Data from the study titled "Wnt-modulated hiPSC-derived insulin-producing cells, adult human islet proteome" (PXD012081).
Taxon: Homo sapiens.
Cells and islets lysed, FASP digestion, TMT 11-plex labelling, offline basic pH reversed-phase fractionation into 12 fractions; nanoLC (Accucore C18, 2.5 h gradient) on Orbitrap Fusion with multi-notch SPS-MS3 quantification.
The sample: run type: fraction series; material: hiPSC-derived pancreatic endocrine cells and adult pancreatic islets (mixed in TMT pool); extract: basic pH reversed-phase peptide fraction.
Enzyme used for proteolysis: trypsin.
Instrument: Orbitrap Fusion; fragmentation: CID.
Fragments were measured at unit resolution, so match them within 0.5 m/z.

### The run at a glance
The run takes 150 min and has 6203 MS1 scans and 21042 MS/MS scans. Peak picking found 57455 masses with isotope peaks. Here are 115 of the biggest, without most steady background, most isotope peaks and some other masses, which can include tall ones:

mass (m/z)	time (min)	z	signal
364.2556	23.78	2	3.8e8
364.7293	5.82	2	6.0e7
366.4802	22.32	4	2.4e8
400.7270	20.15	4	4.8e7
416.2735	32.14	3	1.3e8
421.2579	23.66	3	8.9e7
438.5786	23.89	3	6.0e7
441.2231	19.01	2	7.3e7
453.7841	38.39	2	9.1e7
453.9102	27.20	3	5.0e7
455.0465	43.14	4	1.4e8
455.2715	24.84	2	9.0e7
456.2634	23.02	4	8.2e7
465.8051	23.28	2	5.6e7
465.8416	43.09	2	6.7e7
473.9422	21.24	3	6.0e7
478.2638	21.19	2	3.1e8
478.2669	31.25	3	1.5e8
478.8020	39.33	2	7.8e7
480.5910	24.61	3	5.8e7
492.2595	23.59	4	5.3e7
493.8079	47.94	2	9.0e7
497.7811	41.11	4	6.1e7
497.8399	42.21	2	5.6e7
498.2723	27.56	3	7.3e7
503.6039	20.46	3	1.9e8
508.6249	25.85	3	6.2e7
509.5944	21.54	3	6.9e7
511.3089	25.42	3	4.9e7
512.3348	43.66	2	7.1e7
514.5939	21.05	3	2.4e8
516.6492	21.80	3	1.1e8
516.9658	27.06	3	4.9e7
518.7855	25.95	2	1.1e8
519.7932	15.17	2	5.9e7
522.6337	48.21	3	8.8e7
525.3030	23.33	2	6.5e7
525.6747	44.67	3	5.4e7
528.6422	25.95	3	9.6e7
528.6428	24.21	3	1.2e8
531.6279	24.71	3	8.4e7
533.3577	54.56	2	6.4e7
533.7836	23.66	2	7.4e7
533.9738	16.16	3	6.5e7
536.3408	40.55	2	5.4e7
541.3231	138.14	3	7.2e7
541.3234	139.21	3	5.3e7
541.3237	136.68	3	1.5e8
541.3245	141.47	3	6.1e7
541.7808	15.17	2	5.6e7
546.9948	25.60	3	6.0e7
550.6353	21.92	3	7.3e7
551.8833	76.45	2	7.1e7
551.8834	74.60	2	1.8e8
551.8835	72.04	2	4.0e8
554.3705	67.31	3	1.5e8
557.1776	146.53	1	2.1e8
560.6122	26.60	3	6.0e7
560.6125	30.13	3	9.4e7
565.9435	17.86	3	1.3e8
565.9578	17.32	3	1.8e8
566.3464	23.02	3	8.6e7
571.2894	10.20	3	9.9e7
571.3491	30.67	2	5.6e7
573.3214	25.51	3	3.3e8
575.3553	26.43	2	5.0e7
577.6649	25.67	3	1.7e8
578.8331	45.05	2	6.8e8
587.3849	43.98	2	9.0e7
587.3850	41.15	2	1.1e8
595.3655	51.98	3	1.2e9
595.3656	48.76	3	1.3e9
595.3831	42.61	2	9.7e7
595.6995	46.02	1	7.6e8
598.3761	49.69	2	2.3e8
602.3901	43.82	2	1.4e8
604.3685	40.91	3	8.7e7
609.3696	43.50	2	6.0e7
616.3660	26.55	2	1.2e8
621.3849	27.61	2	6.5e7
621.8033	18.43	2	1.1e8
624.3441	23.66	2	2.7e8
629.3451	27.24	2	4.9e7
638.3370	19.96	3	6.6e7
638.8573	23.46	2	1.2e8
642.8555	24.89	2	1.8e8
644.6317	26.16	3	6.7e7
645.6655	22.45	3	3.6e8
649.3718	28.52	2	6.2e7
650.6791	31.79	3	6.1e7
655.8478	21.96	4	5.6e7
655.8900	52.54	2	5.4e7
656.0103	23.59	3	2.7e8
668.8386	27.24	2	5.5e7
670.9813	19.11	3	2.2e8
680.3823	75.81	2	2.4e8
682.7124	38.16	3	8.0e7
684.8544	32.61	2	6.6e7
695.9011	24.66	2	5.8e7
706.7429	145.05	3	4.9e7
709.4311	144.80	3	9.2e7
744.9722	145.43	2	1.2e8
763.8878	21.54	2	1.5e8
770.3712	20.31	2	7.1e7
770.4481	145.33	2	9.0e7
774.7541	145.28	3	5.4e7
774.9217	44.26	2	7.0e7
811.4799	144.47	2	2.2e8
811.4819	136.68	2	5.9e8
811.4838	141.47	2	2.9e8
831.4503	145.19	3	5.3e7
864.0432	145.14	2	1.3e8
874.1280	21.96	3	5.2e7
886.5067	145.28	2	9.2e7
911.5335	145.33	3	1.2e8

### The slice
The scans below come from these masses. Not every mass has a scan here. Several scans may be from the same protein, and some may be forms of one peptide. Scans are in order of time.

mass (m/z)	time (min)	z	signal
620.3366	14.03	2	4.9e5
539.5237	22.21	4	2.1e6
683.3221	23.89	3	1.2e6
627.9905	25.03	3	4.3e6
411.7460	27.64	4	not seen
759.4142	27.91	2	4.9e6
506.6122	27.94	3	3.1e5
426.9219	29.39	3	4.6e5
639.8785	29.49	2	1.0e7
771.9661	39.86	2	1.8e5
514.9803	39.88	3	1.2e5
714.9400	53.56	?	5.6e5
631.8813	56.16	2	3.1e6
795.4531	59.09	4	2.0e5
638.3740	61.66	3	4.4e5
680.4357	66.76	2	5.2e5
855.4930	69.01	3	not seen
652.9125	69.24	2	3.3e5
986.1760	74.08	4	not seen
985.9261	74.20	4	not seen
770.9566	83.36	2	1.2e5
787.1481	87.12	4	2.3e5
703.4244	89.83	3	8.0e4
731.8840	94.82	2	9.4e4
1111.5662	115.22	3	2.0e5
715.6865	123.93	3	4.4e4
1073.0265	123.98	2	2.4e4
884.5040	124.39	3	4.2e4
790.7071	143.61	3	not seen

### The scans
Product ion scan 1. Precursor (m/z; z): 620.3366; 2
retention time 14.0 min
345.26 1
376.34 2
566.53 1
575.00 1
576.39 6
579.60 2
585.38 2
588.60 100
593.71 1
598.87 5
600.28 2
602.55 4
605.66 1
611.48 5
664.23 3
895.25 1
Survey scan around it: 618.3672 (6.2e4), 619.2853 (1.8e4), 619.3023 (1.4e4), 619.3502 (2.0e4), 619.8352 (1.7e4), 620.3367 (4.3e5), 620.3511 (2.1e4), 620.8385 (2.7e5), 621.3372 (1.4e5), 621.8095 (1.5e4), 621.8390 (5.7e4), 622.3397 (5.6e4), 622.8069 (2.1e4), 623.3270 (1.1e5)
Peak identities:
376.34  y1
576.39  y3
611.48  precursor-H2O(2+)
664.23  b4
Plausible peptides:
#1 [+229.1629]-DGM[+15.9949]DTVK[+229.1629], high
From: E3 SUMO-protein ligase RanBP2 (RANBP2, P49792)

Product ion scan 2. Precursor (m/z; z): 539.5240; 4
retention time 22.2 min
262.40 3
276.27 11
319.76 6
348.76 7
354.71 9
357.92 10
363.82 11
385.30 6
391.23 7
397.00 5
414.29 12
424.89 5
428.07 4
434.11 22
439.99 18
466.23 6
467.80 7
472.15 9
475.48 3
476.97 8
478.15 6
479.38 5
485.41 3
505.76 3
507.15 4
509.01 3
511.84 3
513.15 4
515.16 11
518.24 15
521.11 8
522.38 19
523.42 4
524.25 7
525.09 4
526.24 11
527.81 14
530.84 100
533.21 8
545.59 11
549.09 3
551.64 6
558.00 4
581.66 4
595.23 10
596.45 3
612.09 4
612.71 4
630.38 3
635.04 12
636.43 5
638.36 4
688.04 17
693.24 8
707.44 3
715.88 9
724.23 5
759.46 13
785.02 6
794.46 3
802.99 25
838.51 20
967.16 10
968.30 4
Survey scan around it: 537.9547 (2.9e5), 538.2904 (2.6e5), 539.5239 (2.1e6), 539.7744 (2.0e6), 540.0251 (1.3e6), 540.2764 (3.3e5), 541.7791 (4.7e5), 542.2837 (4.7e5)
Peak identities:
276.27  b3(2+)
414.29  b2
439.99  b11(3+)
466.23  y3
476.97  b8(2+)
545.59  b9(2+)
595.23  y4
638.36  b4
715.88  y12(2+)
724.23  y5
759.46  y13(2+)
802.99  y14(2+)
838.51  y6
967.16  y7
968.30  y7 M+1
Plausible peptides:
#1 [+229.1629]-AIHSSGLGHVENEEQYR, very high
From: Arf-GAP with SH3 domain, ANK repeat and PH domain-containing protein 3 (ASAP3, Q8TDY4)

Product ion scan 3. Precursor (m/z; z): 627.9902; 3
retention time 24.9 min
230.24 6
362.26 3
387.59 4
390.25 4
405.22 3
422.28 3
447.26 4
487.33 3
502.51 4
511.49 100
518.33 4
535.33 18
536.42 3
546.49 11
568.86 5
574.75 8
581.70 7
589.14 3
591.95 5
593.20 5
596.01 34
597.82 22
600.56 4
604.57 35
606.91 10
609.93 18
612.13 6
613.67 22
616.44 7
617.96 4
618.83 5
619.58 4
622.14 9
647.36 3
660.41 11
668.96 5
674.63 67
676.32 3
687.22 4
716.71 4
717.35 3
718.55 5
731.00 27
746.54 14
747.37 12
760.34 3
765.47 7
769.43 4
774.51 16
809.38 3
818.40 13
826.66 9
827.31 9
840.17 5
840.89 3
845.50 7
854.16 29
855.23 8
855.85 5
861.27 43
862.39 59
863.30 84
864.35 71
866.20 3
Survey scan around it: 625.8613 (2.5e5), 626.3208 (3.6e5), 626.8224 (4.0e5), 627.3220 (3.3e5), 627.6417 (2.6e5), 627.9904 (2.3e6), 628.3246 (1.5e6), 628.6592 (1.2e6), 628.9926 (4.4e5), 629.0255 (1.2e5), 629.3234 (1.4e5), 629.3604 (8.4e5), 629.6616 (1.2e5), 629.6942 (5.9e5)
Peak identities:
362.26  a1
390.25  b1
422.28  y3
447.26  b2
511.49  y6(2+)
535.33  y4
536.42  y4 M+1
546.49  b3
568.86  y7(2+)
604.57  y8(2+)
609.93  b7(2+)
622.14  precursor-H2O(3+)
668.96  y9(2+)
674.63  b8(2+)
731.00  b9(2+)
746.54  b5
774.51  b10(2+)
861.27  b6
Plausible peptides:
#1 [+229.1629]-C[+57.0215]GVEADK[+229.1629]ELSC[+57.0215]R, very high
From: Cyclin-T2 (CCNT2, O60583)

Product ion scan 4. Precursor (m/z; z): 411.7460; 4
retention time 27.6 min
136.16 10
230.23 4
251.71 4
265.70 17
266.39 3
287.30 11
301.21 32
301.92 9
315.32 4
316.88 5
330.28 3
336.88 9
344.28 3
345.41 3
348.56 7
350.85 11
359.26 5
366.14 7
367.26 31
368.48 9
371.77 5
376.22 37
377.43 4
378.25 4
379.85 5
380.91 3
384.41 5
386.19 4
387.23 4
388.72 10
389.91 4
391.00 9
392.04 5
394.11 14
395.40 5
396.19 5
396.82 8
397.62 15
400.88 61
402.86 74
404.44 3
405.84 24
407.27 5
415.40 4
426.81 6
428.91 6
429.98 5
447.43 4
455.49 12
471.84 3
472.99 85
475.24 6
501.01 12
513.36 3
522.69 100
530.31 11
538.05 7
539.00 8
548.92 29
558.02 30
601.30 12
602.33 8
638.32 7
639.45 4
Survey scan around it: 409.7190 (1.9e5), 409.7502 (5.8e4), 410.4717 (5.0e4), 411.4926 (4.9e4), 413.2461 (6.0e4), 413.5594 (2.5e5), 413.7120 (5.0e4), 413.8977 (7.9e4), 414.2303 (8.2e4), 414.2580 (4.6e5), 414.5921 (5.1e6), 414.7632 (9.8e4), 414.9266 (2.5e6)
Peak identities:
136.16  imm(Y)
265.70  b2(2+)
301.21  b3(2+)
350.85  b4(2+)
359.26  y1-NH3
367.26  b1
376.22  y1
472.99  y6(2+)
522.69  y7(2+)
530.31  b2
548.92  y8-H2O(2+)
558.02  y8(2+)
601.30  b3
Plausible peptides:
#1 [+229.1629]-HYAVDSIRPK[+229.1629], very high
From: Guanine nucleotide exchange factor DBS (MCF2L, O15068)

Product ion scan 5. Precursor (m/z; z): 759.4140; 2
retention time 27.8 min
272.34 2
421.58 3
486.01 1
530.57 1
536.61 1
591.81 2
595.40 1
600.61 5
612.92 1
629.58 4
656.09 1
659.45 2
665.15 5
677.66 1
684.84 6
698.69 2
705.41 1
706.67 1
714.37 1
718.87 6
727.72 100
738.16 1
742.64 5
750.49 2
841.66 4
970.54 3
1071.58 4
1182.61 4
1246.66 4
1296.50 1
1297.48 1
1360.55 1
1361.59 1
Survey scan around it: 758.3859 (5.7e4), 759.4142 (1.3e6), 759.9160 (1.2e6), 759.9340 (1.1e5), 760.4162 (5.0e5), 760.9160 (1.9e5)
Peak identities:
272.34  y2
421.58  y5(2+)
600.61  y8(2+)
629.58  y3
665.15  y9(2+)
742.64  y4
750.49  precursor-H2O(2+)
841.66  y5
970.54  y6
1071.58  y7
1182.61  y8-NH3
1246.66  b8
Plausible peptides:
#1 [+42.0106]-M[+15.9949]EQTEVLK[+229.1629]PR, very high
From: Cysteine dioxygenase type 1 (CDO1, Q16878)

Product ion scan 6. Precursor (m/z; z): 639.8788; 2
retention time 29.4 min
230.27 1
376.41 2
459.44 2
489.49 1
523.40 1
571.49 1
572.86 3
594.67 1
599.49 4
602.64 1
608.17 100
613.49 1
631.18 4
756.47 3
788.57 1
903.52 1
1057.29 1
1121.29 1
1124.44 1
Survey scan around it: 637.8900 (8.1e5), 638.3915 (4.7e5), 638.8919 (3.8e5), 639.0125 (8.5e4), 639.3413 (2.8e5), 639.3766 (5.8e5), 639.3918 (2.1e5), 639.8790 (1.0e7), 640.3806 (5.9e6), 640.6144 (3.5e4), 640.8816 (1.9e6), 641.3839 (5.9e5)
Peak identities:
376.41  y1
489.49  y2
602.64  y3
631.18  precursor-H2O(2+)
Plausible peptides:
#1 [+229.1629]-NM[+15.9949]GEILK[+229.1629], high
From: 2-iminobutanoate/2-iminopropanoate deaminase (RIDA, P52758)

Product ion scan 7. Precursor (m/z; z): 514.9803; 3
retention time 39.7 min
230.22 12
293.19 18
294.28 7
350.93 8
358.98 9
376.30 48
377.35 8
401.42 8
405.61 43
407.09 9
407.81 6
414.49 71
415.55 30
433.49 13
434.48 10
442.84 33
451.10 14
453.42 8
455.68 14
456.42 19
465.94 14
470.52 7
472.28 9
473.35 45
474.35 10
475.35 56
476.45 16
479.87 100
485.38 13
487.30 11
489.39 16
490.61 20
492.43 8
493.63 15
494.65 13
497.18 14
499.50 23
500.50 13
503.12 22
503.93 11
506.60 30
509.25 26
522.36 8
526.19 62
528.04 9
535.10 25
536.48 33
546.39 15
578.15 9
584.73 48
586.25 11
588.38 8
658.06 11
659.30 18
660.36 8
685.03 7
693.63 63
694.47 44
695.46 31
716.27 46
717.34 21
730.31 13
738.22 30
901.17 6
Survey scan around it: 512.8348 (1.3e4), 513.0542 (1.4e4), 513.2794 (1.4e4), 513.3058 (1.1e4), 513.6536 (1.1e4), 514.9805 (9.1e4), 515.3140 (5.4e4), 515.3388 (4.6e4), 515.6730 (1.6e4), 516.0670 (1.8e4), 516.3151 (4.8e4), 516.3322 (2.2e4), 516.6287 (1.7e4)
Peak identities:
358.98  b6(2+)
376.30  y1
377.35  y1 M+1
414.49  y6(2+)
442.84  y7(2+)
455.68  b8(2+)
475.35  y2
476.45  y2 M+1
487.30  b3
499.50  b9(2+)
509.25  precursor-H2O(3+)
535.10  b10(2+)
546.39  y3
584.73  b11(2+)
588.38  b4
659.30  b5
660.36  b5 M+1
716.27  b6
717.34  b6 M+1
730.31  y5
Plausible peptides:
#1 [+229.1629]-SLGTAGPPSAVK[+229.1629], very high
From: G protein-regulated inducer of neurite outgrowth 1 (GPRIN1, Q7Z2K8)

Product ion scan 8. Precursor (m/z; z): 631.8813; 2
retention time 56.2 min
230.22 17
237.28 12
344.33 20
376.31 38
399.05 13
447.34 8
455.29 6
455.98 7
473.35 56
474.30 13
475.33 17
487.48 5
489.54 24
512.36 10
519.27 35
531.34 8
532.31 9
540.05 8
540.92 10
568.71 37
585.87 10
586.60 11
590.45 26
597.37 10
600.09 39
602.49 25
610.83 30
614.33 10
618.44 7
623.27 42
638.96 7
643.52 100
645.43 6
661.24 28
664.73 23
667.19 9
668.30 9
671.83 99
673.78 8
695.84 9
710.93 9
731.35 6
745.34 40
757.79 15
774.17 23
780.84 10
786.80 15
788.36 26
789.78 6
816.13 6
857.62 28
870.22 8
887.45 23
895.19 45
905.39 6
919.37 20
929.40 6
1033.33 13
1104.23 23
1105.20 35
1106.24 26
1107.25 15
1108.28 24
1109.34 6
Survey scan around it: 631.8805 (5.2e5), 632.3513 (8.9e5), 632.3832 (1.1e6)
Relative to scan 6, this peptide measures about 15.99 Da lighter. The peaks in common include scan 6's y1, y2 and y3.
Peak identities:
344.33  b1
376.31  y1
447.34  a2
475.33  b2
489.54  y2
532.31  b3
602.49  y3
661.24  b4
731.35  y4
774.17  b5
788.36  y5
870.22  b6-NH3
887.45  b6
919.37  y6
Plausible peptides:
#1 [+229.1629]-NMGEILK[+229.1629], very high
From: 2-iminobutanoate/2-iminopropanoate deaminase (RIDA, P52758)

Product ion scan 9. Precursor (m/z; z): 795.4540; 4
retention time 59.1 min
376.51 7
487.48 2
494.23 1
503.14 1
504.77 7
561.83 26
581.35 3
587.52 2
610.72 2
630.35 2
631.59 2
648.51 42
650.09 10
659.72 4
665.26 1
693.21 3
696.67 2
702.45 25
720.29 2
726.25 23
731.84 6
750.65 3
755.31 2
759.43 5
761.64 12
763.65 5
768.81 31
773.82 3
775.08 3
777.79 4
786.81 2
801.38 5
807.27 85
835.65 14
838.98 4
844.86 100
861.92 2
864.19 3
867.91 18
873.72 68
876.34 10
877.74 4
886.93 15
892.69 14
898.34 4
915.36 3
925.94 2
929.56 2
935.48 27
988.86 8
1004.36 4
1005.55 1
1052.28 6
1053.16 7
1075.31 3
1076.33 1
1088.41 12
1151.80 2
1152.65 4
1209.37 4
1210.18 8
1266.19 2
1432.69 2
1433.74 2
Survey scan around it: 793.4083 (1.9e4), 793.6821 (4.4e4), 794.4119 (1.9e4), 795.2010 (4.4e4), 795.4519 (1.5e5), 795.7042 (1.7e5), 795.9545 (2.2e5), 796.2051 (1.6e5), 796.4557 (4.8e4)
Peak identities:
376.51  y1
581.35  b4(2+)
631.59  y4-NH3
648.51  y4
702.45  b13(3+)
726.25  b14(3+)
750.65  b7(2+)
761.64  y5
768.81  b15(3+)
807.27  b16(3+)
844.86  b17(3+)
867.91  b18-H2O(3+)
873.72  b18(3+)
877.74  b10-H2O(2+)
886.93  b10(2+)
892.69  b19(3+)
915.36  b11(2+)
935.48  b20(3+)
988.86  b12(2+)
1088.41  b14(2+)
1152.65  b15(2+)
Plausible peptides:
#1 [+229.1629]-K[+229.1629]SEK[+229.1629]PLENGTGFQAQDISGQK[+229.1629], very high
From: E3 SUMO-protein ligase RanBP2 (RANBP2, P49792)

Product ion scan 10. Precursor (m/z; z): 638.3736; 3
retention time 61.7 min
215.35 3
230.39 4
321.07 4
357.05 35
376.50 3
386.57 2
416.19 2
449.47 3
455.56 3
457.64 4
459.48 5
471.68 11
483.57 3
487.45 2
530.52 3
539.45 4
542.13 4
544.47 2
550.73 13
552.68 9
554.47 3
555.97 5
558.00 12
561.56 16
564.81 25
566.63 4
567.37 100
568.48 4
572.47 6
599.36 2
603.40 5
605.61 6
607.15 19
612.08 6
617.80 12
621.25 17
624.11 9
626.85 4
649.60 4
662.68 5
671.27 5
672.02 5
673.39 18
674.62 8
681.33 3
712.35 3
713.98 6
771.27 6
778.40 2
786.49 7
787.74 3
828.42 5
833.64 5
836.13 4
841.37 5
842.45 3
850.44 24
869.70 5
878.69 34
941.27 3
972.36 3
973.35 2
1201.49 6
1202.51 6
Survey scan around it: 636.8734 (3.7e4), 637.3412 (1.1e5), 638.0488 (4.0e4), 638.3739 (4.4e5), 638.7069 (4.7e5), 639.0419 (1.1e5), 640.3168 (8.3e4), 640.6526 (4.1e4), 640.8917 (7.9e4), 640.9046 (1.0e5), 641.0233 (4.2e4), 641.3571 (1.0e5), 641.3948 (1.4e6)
Peak identities:
357.05  b4(2+)
471.68  b6(2+)
550.73  y7(2+)
567.37  b10(3+)
572.47  y3
621.25  b8(2+)
671.27  b9(2+)
673.39  y4
712.35  b4
786.49  y5
850.44  b10(2+)
Plausible peptides:
#1 [+229.1629]-RNPDTQWITK[+229.1629]PV, very high
From: Large ribosomal subunit protein eL15 (RPL15, P61313)

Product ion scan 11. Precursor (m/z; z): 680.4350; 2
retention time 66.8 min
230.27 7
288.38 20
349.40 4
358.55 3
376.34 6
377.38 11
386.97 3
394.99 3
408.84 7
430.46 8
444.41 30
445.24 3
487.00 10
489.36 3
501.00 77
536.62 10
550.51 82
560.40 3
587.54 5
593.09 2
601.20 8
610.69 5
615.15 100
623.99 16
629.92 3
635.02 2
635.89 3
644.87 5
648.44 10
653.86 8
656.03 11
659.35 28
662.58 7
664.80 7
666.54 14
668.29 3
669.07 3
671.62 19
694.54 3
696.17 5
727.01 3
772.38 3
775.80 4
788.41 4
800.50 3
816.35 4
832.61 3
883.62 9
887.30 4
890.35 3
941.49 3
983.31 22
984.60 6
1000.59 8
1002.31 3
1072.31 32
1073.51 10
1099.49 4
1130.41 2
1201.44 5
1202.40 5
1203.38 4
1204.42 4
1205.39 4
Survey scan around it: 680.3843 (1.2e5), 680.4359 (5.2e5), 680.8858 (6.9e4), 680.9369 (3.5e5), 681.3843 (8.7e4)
Peak identities:
376.34  y1
560.40  y3
788.41  y5
800.50  b5
883.62  y6-H2O
Plausible peptides:
#1 [+229.1629]-QTIVELAK[+229.1629], moderate
#2 [+229.1629]-QTEVLALK[+229.1629], very low
From: Histone acetyltransferase KAT2B (KAT2B, Q92831), if the peptide is right

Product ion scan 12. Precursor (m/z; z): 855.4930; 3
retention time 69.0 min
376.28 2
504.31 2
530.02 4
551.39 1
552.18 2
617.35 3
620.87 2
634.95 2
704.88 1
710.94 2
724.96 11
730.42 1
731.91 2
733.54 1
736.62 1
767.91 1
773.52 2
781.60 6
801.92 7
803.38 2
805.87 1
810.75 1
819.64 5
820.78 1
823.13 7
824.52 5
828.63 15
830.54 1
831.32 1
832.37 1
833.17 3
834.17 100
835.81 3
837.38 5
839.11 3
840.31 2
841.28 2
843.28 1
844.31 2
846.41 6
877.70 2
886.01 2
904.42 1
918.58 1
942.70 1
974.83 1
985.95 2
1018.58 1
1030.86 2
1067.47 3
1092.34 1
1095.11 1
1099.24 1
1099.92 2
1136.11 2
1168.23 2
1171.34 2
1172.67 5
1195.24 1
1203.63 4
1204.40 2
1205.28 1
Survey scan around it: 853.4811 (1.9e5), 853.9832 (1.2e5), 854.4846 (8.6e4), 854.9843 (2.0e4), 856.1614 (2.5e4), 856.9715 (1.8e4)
Peak identities:
617.35  y3
634.95  b7(2+)
844.31  b12(2+)
Plausible peptides:
#1 [+229.1629]-HYGNK[+229.1629]PIGM[+15.9949]GGTFIIQK[+229.1629], high
From: Ester hydrolase C11orf54 (C11orf54, Q9H0W9)

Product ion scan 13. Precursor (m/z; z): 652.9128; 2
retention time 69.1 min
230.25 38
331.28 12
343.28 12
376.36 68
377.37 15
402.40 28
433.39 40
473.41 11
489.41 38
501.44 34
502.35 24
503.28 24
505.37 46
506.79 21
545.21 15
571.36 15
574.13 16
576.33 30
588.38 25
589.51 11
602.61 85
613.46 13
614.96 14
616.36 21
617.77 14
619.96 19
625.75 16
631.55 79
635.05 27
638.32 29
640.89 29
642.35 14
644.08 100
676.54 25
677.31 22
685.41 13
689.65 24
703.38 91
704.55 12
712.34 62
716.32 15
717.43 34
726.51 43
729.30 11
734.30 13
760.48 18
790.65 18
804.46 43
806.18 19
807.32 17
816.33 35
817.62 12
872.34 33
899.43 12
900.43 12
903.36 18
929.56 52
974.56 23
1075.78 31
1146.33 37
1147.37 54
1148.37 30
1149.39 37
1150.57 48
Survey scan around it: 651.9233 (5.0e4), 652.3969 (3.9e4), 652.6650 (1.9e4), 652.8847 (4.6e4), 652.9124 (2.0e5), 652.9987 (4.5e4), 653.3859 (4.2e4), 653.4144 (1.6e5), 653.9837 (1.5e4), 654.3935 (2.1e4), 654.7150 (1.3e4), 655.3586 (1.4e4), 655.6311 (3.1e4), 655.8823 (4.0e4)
Peak identities:
331.28  b1
376.36  y1
377.37  y1 M+1
402.40  b2
473.41  a3
489.41  y2
501.44  b3
588.38  b4
589.51  b4 M+1
602.61  y3
644.08  precursor-H2O(2+)
685.41  b5-H2O
703.38  b5
704.55  b5 M+1
717.43  y4
804.46  y5
816.33  b6
929.56  b7
974.56  y7
Plausible peptides:
#1 [+229.1629]-TAVSDILK[+229.1629], very high
From: BRCA2-interacting transcriptional repressor EMSY (EMSY, Q7Z589)

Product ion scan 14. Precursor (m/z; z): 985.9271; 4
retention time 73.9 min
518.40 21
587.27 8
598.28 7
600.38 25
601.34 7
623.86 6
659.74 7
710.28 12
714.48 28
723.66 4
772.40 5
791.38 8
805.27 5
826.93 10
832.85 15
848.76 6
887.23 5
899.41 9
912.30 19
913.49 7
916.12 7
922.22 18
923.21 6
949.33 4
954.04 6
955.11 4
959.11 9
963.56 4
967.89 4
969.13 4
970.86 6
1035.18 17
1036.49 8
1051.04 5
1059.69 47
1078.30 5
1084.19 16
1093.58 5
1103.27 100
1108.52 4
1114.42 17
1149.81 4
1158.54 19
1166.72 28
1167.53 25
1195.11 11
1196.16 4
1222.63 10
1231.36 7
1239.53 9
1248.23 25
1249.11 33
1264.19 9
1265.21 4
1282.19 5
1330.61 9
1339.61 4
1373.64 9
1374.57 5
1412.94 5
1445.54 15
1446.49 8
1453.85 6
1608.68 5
Peak identities:
518.40  b6(2+) or b2
600.38  y5
601.34  y5 M+1
623.86  y8(2+)
791.38  y11(2+)
832.85  y18(3+)
899.41  y13(2+)
912.30  b12(2+)
922.22  b5
923.21  b5 M+1
1035.18  b6
1059.69  y15(2+)
1103.27  y16(2+)
1166.72  y17(2+)
1239.53  y18-H2O(2+)
1373.64  y20(2+)
1445.54  b9
1446.49  b9 M+1
1453.85  y21(2+)
1608.68  b10
Plausible peptides:
#1 [+229.1629]-C[+57.0215]QC[+57.0215]DELC[+57.0215]SYYQSC[+57.0215]C[+57.0215]TDYTAEC[+57.0215]K[+229.1629]PQVTR, very high
From: Vitronectin (VTN, P04004)

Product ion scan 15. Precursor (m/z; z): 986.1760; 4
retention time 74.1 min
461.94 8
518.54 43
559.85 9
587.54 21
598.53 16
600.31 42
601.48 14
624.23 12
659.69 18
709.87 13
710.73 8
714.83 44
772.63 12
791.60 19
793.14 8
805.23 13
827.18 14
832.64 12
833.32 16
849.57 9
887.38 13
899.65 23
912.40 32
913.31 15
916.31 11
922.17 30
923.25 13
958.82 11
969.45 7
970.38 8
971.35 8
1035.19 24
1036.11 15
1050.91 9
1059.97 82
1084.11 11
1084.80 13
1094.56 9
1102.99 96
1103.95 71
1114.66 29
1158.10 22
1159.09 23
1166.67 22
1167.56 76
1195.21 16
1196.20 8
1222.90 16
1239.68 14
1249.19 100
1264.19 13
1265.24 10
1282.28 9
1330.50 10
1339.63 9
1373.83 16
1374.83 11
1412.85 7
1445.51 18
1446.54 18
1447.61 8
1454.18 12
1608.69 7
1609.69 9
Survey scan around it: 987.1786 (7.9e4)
Peak identities:
600.31  y5
601.48  y5 M+1
709.87  y10(2+)
791.60  y11(2+)
793.14  b4
899.65  y13(2+)
912.40  b12(2+)
916.31  y20(3+)
922.17  b5
923.25  b5 M+1
969.45  y21(3+)
970.38  y14-H2O(2+)
1035.19  b6
1036.11  b6 M+1
1059.97  y15(2+)
1102.99  y16(2+)
1158.10  y17-H2O(2+)
1195.21  b7
1196.20  b7 M+1
1239.68  y18-H2O(2+)
1282.28  b8
1330.50  y19(2+)
1373.83  y20(2+)
1412.85  b20(2+)
1445.51  b9
1446.54  b9 M+1
1608.69  b10
Plausible peptides:
#1 [+229.1629]-C[+57.0215]QC[+57.0215]DELC[+57.0215]SYYQSC[+57.0215]C[+57.0215]TDYTAEC[+57.0215]K[+229.1629]PQVTR selected as M+1, low
#2 [+229.1629]-C[+57.0215]QC[+57.0215]DELC[+57.0215]SYYQSC[+57.0215]C[+57.0215]TDYTAEC[+57.0215]K[+229.1629]PQ[+0.9840]VTR, very low
From: Vitronectin (VTN, P04004), if the peptide is right

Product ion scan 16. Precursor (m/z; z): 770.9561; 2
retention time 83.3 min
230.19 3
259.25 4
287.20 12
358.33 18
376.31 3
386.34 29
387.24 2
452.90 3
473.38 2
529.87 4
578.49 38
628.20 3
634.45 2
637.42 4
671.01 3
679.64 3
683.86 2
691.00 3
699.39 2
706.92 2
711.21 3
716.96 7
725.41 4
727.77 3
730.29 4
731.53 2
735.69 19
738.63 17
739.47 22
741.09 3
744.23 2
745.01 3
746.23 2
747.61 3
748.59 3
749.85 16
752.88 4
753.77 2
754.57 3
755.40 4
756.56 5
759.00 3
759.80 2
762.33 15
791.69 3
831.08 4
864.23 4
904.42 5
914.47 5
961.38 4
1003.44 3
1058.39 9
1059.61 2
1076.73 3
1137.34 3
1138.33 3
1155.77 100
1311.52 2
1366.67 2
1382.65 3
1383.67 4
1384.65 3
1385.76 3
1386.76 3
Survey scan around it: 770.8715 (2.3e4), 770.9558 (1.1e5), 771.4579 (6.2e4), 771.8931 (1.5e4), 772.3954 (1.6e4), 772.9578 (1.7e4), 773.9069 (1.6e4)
Peak identities:
287.20  b1
358.33  a2
386.34  b2
387.24  b2 M+1
529.87  y10(2+)
578.49  y11(2+)
1058.39  y10
1155.77  y11
1366.67  b12
Plausible peptides:
#1 [+229.1629]-GVPPGPGLVYVTR, very high
From: Alpha-L-iduronidase (IDUA, P35475)

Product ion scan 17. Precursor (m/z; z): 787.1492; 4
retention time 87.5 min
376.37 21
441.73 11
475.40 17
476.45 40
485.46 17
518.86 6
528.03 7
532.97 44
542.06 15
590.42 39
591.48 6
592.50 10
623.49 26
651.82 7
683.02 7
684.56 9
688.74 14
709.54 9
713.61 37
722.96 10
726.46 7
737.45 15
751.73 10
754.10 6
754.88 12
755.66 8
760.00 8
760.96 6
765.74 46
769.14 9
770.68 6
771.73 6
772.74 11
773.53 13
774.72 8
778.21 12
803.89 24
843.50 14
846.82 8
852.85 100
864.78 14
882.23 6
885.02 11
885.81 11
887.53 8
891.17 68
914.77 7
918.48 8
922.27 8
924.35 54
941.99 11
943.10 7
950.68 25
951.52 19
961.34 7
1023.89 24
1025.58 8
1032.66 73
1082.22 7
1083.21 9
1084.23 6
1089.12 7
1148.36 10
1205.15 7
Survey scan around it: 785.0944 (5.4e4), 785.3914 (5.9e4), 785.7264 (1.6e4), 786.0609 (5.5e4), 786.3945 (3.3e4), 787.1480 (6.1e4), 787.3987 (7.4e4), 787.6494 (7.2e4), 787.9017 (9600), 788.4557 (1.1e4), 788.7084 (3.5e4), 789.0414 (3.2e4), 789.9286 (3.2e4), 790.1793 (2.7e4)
Peak identities:
376.37  y1
441.73  b7(2+)
475.40  y2
485.46  b8(2+)
542.06  b9(2+)
590.42  y3
591.48  y3 M+1
592.50  b13(3+)
623.49  b10(2+)
651.82  b11(2+)
684.56  b15(3+)
709.54  b12(2+)
722.96  b16(3+)
737.45  y4
765.74  b17(3+)
803.89  b18(3+)
852.85  b19(3+)
891.17  b20(3+)
924.35  b21(3+)
1032.66  y13(2+)
1089.12  y14(2+)
1148.36  b17(2+)
1205.15  b18(2+)
Plausible peptides:
#1 [+229.1629]-HDGTGGQSIYGDK[+229.1629]FEDENFDVK[+229.1629], very high
From: E3 SUMO-protein ligase RanBP2 (RANBP2, P49792)

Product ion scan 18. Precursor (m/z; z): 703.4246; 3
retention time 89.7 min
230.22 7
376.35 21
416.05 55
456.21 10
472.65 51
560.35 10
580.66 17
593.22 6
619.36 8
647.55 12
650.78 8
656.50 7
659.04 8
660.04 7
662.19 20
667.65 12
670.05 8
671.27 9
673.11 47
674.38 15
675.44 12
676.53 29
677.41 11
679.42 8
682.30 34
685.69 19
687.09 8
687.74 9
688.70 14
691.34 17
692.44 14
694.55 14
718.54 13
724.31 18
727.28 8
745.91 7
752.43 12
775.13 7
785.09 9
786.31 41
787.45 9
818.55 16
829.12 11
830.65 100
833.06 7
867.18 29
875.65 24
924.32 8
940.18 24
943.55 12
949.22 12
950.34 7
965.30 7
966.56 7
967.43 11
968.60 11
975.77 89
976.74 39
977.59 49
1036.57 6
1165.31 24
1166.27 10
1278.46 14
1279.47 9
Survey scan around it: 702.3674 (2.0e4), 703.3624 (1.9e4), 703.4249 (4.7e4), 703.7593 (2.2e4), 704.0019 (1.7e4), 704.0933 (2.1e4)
Peak identities:
376.35  y1
416.05  y3(2+)
472.65  y4(2+)
560.35  b3
580.66  y6(2+)
662.19  y7(2+)
673.11  b4
679.42  b10-H2O(2+)
688.70  b10(2+)
718.54  y8(2+)
775.13  y9(2+)
786.31  b5
787.45  b5 M+1
818.55  y10(2+)
830.65  y3
867.18  b11(2+) or y11-NH3(2+)
875.65  y11(2+)
943.55  y4
949.22  b6
950.34  b6 M+1
1036.57  b7
1165.31  b8
1166.27  b8 M+1
1278.46  b9
1279.47  b9 M+1
Plausible peptides:
#1 [+229.1629]-ENSLLYSEIPK[+229.1629]K[+229.1629], very high
From: Dipeptidyl peptidase 9 (DPP9, Q86TI2)

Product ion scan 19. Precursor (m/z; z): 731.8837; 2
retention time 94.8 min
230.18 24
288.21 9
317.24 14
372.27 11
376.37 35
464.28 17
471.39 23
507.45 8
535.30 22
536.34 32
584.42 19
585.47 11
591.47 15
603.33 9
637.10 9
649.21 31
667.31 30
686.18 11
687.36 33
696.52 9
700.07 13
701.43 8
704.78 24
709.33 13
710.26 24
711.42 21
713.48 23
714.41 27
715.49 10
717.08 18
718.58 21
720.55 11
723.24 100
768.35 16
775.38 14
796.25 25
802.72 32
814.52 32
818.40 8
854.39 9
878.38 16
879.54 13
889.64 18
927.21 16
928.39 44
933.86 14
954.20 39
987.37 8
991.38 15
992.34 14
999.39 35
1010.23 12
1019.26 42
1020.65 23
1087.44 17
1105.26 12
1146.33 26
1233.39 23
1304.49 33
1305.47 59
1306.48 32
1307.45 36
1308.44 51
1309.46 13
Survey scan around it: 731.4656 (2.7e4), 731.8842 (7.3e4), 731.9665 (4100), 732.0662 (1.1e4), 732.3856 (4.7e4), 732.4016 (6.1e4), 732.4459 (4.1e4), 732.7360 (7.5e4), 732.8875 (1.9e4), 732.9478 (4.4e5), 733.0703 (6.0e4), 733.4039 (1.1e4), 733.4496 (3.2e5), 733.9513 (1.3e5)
Peak identities:
317.24  b1
376.37  y1
464.28  b2
507.45  a3
535.30  b3
536.34  y2
649.21  b4 or y3-H2O
667.31  y3
723.24  precursor-H2O(2+)
796.25  b5
814.52  y4
927.21  b6
928.39  y5
999.39  y6
1087.44  b7
1146.33  y7
Plausible peptides:
#1 [+229.1629]-SFANFMC[+57.0215]K[+229.1629], very high
From: Corepressor interacting with RBPJ 1 (CIR1, Q86X95)

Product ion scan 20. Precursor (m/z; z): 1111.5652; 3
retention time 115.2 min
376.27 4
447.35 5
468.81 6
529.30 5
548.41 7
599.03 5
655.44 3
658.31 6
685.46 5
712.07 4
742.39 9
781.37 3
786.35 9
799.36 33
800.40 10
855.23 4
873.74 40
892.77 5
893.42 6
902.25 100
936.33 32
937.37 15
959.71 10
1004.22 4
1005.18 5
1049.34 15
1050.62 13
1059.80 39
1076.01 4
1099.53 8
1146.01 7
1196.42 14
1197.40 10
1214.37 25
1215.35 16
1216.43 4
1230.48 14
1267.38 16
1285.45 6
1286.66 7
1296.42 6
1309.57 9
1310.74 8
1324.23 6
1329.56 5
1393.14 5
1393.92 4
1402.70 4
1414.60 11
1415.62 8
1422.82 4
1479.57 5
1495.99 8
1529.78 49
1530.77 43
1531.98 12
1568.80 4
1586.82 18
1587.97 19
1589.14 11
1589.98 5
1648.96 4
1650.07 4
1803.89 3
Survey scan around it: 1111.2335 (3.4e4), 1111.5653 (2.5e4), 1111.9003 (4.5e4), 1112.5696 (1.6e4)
Peak identities:
376.27  y1
447.35  y2
468.81  y7(2+)
529.30  b3
548.41  y3
599.03  y9(2+)
655.44  y10(2+)
658.31  b4
685.46  y4
712.07  y11(2+)
742.39  y5
781.37  y6-H2O
786.35  b5
799.36  y6
800.40  y6 M+1
855.23  b6-H2O
873.74  y14(2+)
902.25  y15(2+)
936.33  y7
937.37  y7 M+1
959.71  y16(2+)
1049.34  y8
1050.62  y18-H2O(2+)
1059.80  y18(2+)
1099.53  b8
1196.42  y9 or b9-H2O
1214.37  b9
1215.35  b9 M+1
1230.48  y21(2+)
1267.38  b21(2+)
1285.45  b10
1286.66  b22-H2O(2+)
1309.57  y10
1310.74  y10 M+1
1324.23  b23(2+)
1414.60  b11
1415.62  b11 M+1
1422.82  y11
1529.78  b12
1530.77  b12 M+1
1586.82  b13
1587.97  b13 M+1
1648.96  y13
1650.07  y13 M+1
Plausible peptides:
#1 [+229.1629]-IGEEQSPEDAEDGPPELLFIHGGHTAK[+229.1629] selected as M+1, moderate
From: Histone-binding protein RBBP4 (RBBP4, Q09028), if the peptide is right

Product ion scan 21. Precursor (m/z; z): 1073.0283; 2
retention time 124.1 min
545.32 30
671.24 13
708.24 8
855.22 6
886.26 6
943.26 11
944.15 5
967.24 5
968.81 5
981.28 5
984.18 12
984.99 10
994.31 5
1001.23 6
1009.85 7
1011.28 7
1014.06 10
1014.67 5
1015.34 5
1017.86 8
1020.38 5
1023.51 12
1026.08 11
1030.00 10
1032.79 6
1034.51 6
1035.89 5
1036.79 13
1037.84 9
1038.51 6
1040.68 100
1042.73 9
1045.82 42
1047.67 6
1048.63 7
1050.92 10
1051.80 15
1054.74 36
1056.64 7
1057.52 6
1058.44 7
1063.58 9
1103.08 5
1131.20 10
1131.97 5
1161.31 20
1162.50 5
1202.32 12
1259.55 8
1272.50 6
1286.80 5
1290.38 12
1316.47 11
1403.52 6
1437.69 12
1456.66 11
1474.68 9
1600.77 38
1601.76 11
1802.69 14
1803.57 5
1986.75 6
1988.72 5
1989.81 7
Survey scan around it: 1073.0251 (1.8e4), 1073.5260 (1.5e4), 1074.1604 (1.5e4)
Peak identities:
545.32  b3
671.24  y7
708.24  b4
855.22  b5
886.26  y10
943.26  y11
944.15  y11 M+1
967.24  b6-NH3
984.18  b6
984.99  b6 M+1
1014.06  y12
1131.20  b7
1161.31  y13
1162.50  y13 M+1
1202.32  b8
1259.55  b9
1272.50  y14-H2O
1290.38  y14
1316.47  b10
1403.52  b11
1437.69  y15
1456.66  b12-H2O
1474.68  b12
1600.77  y16
1601.76  y16 M+1
1802.69  y18
1803.57  y18 M+1
Plausible peptides:
#1 [+229.1629]-ISDYFEFAGGSAPGTSPGR, very high
From: Serine/threonine-protein kinase tousled-like 2 (TLK2, Q86UE8)

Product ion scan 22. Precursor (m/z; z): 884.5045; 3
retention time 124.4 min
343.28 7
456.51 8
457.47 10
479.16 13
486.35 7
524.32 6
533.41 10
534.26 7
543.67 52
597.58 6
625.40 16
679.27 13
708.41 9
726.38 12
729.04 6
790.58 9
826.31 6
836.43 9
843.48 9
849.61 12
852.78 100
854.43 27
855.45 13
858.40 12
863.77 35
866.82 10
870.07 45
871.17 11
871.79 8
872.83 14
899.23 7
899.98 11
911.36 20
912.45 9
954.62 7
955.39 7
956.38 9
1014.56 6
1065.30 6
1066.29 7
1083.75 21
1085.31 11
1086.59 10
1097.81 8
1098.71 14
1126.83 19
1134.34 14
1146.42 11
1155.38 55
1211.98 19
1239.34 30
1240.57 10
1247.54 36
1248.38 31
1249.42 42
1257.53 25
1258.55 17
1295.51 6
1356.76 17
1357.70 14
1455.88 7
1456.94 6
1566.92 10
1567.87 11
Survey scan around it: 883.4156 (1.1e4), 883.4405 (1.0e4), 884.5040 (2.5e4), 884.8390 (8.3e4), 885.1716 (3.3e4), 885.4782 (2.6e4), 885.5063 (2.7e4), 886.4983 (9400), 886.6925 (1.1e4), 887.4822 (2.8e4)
Peak identities:
343.28  b1
457.47  b3
486.35  y4
533.41  b10(2+)
543.67  y7(2+)
625.40  b5
708.41  b6-H2O
726.38  b6 or b14(2+)
836.43  b7-H2O
843.48  y5
854.43  b7
855.45  b7 M+1
899.98  y15(2+)
911.36  b8
912.45  b8 M+1
954.62  y16-H2O(2+)
956.38  y6
1014.56  y17(2+)
1065.30  b10
1083.75  b18(2+)
1126.83  y20(2+)
1134.34  b19(2+)
1155.38  y21(2+)
1239.34  b21(2+)
1257.53  y9
1258.55  y9 M+1
1295.51  b12
1356.76  y10
1357.70  y10 M+1
1455.88  y11
1456.94  y11 M+1
1566.92  b15
1567.87  b15 M+1
Plausible peptides:
#1 [+229.1629]-IGGPATQGPGMVVGDELK[+229.1629]TPIR, very high
From: Protein transport protein Sec23A (SEC23A, Q15436)

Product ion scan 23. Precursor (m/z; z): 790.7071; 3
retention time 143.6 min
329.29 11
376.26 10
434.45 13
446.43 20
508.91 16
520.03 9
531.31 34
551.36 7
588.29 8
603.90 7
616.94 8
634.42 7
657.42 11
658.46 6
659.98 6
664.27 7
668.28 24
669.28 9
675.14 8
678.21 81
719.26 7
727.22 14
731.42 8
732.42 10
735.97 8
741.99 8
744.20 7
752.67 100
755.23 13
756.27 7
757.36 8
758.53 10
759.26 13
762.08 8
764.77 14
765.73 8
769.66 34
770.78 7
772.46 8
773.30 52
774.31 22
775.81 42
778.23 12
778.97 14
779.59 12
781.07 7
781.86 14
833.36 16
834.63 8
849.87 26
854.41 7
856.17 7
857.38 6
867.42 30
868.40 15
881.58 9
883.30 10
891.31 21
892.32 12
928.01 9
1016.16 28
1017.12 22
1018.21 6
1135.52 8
Peak identities:
376.26  a2
508.91  y8(2+)
551.36  b3
588.29  y4
634.42  b9(2+)
664.27  b4
675.14  y5
678.21  b10(2+)
1135.52  b8-NH3
Plausible peptides:
#1 [+229.1629]-SSFLQVFNN[+0.9840]SPDESSYYR, very low
#2 [+229.1629]-SSFLQVFN[+0.9840]NSPDESSYYR, very low
From: Protein transport protein Sec23A (SEC23A, Q15436), if the peptide is right

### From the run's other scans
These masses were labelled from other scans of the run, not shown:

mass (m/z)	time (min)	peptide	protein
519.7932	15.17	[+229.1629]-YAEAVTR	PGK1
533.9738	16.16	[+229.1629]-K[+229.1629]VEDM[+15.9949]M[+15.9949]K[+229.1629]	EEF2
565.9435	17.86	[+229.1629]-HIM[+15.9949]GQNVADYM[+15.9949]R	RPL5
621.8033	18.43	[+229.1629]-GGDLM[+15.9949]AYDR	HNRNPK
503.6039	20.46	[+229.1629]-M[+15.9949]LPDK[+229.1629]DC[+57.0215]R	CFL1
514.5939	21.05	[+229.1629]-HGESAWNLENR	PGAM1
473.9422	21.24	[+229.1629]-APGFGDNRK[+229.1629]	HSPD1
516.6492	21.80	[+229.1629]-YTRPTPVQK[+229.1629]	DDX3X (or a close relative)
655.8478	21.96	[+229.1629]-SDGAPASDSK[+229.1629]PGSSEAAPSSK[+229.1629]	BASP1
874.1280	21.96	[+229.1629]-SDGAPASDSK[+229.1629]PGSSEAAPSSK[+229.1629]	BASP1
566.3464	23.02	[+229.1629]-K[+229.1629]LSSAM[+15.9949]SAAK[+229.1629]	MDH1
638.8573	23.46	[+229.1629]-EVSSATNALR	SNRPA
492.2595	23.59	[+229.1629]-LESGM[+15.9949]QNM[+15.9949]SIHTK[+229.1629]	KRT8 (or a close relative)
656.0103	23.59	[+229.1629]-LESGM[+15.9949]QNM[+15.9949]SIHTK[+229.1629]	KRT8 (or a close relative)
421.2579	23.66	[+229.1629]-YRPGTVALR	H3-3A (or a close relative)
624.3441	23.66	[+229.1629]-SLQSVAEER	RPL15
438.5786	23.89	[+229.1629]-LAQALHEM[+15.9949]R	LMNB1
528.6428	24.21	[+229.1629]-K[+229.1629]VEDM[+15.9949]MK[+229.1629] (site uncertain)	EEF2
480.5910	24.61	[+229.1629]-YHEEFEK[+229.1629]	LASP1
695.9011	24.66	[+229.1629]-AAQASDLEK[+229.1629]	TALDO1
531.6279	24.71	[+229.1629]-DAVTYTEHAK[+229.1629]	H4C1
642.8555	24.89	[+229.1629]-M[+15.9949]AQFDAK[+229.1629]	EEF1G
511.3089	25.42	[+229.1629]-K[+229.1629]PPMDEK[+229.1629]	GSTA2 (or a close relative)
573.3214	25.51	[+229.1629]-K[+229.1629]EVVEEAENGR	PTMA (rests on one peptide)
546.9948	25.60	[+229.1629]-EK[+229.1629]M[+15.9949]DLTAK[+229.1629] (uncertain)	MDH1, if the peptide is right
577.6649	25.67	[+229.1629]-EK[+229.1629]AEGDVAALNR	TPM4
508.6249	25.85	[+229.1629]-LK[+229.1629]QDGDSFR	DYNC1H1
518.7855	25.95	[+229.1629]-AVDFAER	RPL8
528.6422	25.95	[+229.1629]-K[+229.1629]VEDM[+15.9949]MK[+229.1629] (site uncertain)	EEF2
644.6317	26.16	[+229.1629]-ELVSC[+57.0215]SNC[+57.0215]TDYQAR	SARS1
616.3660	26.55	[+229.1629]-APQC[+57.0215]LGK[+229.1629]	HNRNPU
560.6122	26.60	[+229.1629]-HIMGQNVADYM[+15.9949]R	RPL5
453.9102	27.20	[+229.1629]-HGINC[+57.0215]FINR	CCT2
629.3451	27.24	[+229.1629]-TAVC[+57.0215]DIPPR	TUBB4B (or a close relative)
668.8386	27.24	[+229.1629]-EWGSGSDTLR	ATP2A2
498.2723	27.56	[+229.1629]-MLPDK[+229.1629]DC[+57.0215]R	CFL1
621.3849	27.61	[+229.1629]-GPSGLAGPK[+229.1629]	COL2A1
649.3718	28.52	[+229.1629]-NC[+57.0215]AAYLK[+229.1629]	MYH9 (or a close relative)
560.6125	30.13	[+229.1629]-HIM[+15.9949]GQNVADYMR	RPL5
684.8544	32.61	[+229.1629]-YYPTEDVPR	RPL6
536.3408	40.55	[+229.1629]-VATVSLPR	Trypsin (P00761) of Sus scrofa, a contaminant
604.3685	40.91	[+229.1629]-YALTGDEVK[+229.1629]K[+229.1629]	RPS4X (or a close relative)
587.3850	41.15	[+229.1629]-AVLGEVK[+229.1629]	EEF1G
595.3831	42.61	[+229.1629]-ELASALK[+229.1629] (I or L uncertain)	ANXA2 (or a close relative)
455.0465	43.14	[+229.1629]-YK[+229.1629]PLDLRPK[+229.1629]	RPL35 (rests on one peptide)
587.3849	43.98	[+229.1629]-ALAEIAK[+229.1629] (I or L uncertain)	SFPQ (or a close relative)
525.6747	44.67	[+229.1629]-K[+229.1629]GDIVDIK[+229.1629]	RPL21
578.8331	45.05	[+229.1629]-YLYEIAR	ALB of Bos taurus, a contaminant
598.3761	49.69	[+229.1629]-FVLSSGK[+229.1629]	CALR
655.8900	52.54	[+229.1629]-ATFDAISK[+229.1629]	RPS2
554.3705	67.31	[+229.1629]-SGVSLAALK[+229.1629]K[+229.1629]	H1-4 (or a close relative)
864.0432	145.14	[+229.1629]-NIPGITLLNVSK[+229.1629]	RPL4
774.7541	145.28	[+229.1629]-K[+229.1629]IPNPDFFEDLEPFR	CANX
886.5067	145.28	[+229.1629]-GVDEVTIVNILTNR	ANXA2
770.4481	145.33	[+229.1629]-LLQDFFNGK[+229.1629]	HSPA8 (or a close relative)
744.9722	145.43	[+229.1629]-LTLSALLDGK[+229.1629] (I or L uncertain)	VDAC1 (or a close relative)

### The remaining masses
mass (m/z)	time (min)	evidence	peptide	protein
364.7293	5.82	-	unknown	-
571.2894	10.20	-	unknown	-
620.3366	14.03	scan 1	[+229.1629]-DGM[+15.9949]DTVK[+229.1629]	RANBP2
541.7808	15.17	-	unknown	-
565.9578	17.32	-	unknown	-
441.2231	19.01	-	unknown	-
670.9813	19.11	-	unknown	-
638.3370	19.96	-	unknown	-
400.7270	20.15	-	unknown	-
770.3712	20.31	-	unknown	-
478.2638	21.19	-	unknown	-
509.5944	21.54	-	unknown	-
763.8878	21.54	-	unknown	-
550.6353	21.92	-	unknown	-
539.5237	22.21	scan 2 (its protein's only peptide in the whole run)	[+229.1629]-AIHSSGLGHVENEEQYR	ASAP3 (rests on one peptide)
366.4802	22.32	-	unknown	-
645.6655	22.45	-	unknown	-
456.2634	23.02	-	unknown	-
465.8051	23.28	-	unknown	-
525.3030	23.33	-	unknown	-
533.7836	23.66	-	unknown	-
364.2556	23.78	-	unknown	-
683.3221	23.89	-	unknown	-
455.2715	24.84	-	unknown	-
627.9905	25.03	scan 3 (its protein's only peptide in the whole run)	[+229.1629]-C[+57.0215]GVEADK[+229.1629]ELSC[+57.0215]R	CCNT2 (rests on one peptide)
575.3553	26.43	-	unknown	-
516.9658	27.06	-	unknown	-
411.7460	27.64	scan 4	[+229.1629]-HYAVDSIRPK[+229.1629]	MCF2L
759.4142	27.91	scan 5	[+42.0106]-M[+15.9949]EQTEVLK[+229.1629]PR	CDO1
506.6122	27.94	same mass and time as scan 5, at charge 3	[+42.0106]-M[+15.9949]EQTEVLK[+229.1629]PR	CDO1
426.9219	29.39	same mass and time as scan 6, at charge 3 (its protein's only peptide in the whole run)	[+229.1629]-NM[+15.9949]GEILK[+229.1629]	RIDA (rests on one peptide)
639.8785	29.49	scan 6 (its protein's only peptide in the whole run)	[+229.1629]-NM[+15.9949]GEILK[+229.1629]	RIDA (rests on one peptide)
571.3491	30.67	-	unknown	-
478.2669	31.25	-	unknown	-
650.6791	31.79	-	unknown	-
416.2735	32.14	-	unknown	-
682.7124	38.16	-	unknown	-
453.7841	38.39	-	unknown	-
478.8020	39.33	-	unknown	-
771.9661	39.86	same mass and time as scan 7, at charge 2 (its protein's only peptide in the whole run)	[+229.1629]-SLGTAGPPSAVK[+229.1629]	GPRIN1 (rests on one peptide)
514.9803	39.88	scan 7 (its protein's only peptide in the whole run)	[+229.1629]-SLGTAGPPSAVK[+229.1629]	GPRIN1 (rests on one peptide)
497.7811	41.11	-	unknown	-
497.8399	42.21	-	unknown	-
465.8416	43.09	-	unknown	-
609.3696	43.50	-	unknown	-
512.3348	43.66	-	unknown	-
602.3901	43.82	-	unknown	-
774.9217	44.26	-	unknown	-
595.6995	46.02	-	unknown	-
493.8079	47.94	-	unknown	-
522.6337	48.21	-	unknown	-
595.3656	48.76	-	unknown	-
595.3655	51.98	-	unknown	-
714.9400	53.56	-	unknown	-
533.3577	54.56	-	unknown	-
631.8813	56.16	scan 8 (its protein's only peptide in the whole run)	[+229.1629]-NMGEILK[+229.1629]	RIDA (rests on one peptide)
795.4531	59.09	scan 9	[+229.1629]-K[+229.1629]SEK[+229.1629]PLENGTGFQAQDISGQK[+229.1629]	RANBP2
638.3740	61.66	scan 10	[+229.1629]-RNPDTQWITK[+229.1629]PV	RPL15
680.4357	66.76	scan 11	[+229.1629]-QTIVELAK[+229.1629] (uncertain)	KAT2B, if the peptide is right
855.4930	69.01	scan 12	[+229.1629]-HYGNK[+229.1629]PIGM[+15.9949]GGTFIIQK[+229.1629]	C11orf54
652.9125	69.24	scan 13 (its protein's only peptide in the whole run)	[+229.1629]-TAVSDILK[+229.1629]	EMSY (rests on one peptide)
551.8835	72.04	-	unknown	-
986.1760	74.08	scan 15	[+229.1629]-C[+57.0215]QC[+57.0215]DELC[+57.0215]SYYQSC[+57.0215]C[+57.0215]TDYTAEC[+57.0215]K[+229.1629]PQVTR selected as M+1 (uncertain)	VTN, if the peptide is right
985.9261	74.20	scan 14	[+229.1629]-C[+57.0215]QC[+57.0215]DELC[+57.0215]SYYQSC[+57.0215]C[+57.0215]TDYTAEC[+57.0215]K[+229.1629]PQVTR	VTN
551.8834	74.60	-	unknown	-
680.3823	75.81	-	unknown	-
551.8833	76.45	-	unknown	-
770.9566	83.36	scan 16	[+229.1629]-GVPPGPGLVYVTR	IDUA
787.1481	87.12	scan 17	[+229.1629]-HDGTGGQSIYGDK[+229.1629]FEDENFDVK[+229.1629]	RANBP2
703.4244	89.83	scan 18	[+229.1629]-ENSLLYSEIPK[+229.1629]K[+229.1629]	DPP9
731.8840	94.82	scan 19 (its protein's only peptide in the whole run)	[+229.1629]-SFANFMC[+57.0215]K[+229.1629]	CIR1 (rests on one peptide)
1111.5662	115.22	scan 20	[+229.1629]-IGEEQSPEDAEDGPPELLFIHGGHTAK[+229.1629] selected as M+1 (uncertain)	RBBP4, if the peptide is right
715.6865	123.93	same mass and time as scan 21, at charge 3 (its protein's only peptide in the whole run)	[+229.1629]-ISDYFEFAGGSAPGTSPGR	TLK2 (rests on one peptide)
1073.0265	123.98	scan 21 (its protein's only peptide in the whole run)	[+229.1629]-ISDYFEFAGGSAPGTSPGR	TLK2 (rests on one peptide)
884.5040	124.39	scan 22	[+229.1629]-IGGPATQGPGMVVGDELK[+229.1629]TPIR	SEC23A
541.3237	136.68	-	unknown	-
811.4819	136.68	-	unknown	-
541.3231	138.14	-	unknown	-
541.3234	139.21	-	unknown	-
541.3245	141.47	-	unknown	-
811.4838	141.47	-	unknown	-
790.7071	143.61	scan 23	[+229.1629]-SSFLQVFNN[+0.9840]SPDESSYYR (only a guess)	SEC23A, if the peptide is right
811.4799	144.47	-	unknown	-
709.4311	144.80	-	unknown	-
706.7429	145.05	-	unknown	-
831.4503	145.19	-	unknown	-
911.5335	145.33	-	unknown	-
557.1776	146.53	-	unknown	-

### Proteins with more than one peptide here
- Scans 1, 9 and 17: 3 peptides of E3 SUMO-protein ligase RanBP2 (RANBP2, P49792). These scans cover residues 1911-1931, 3130-3151 and 3194-3200 of its 3224 residues.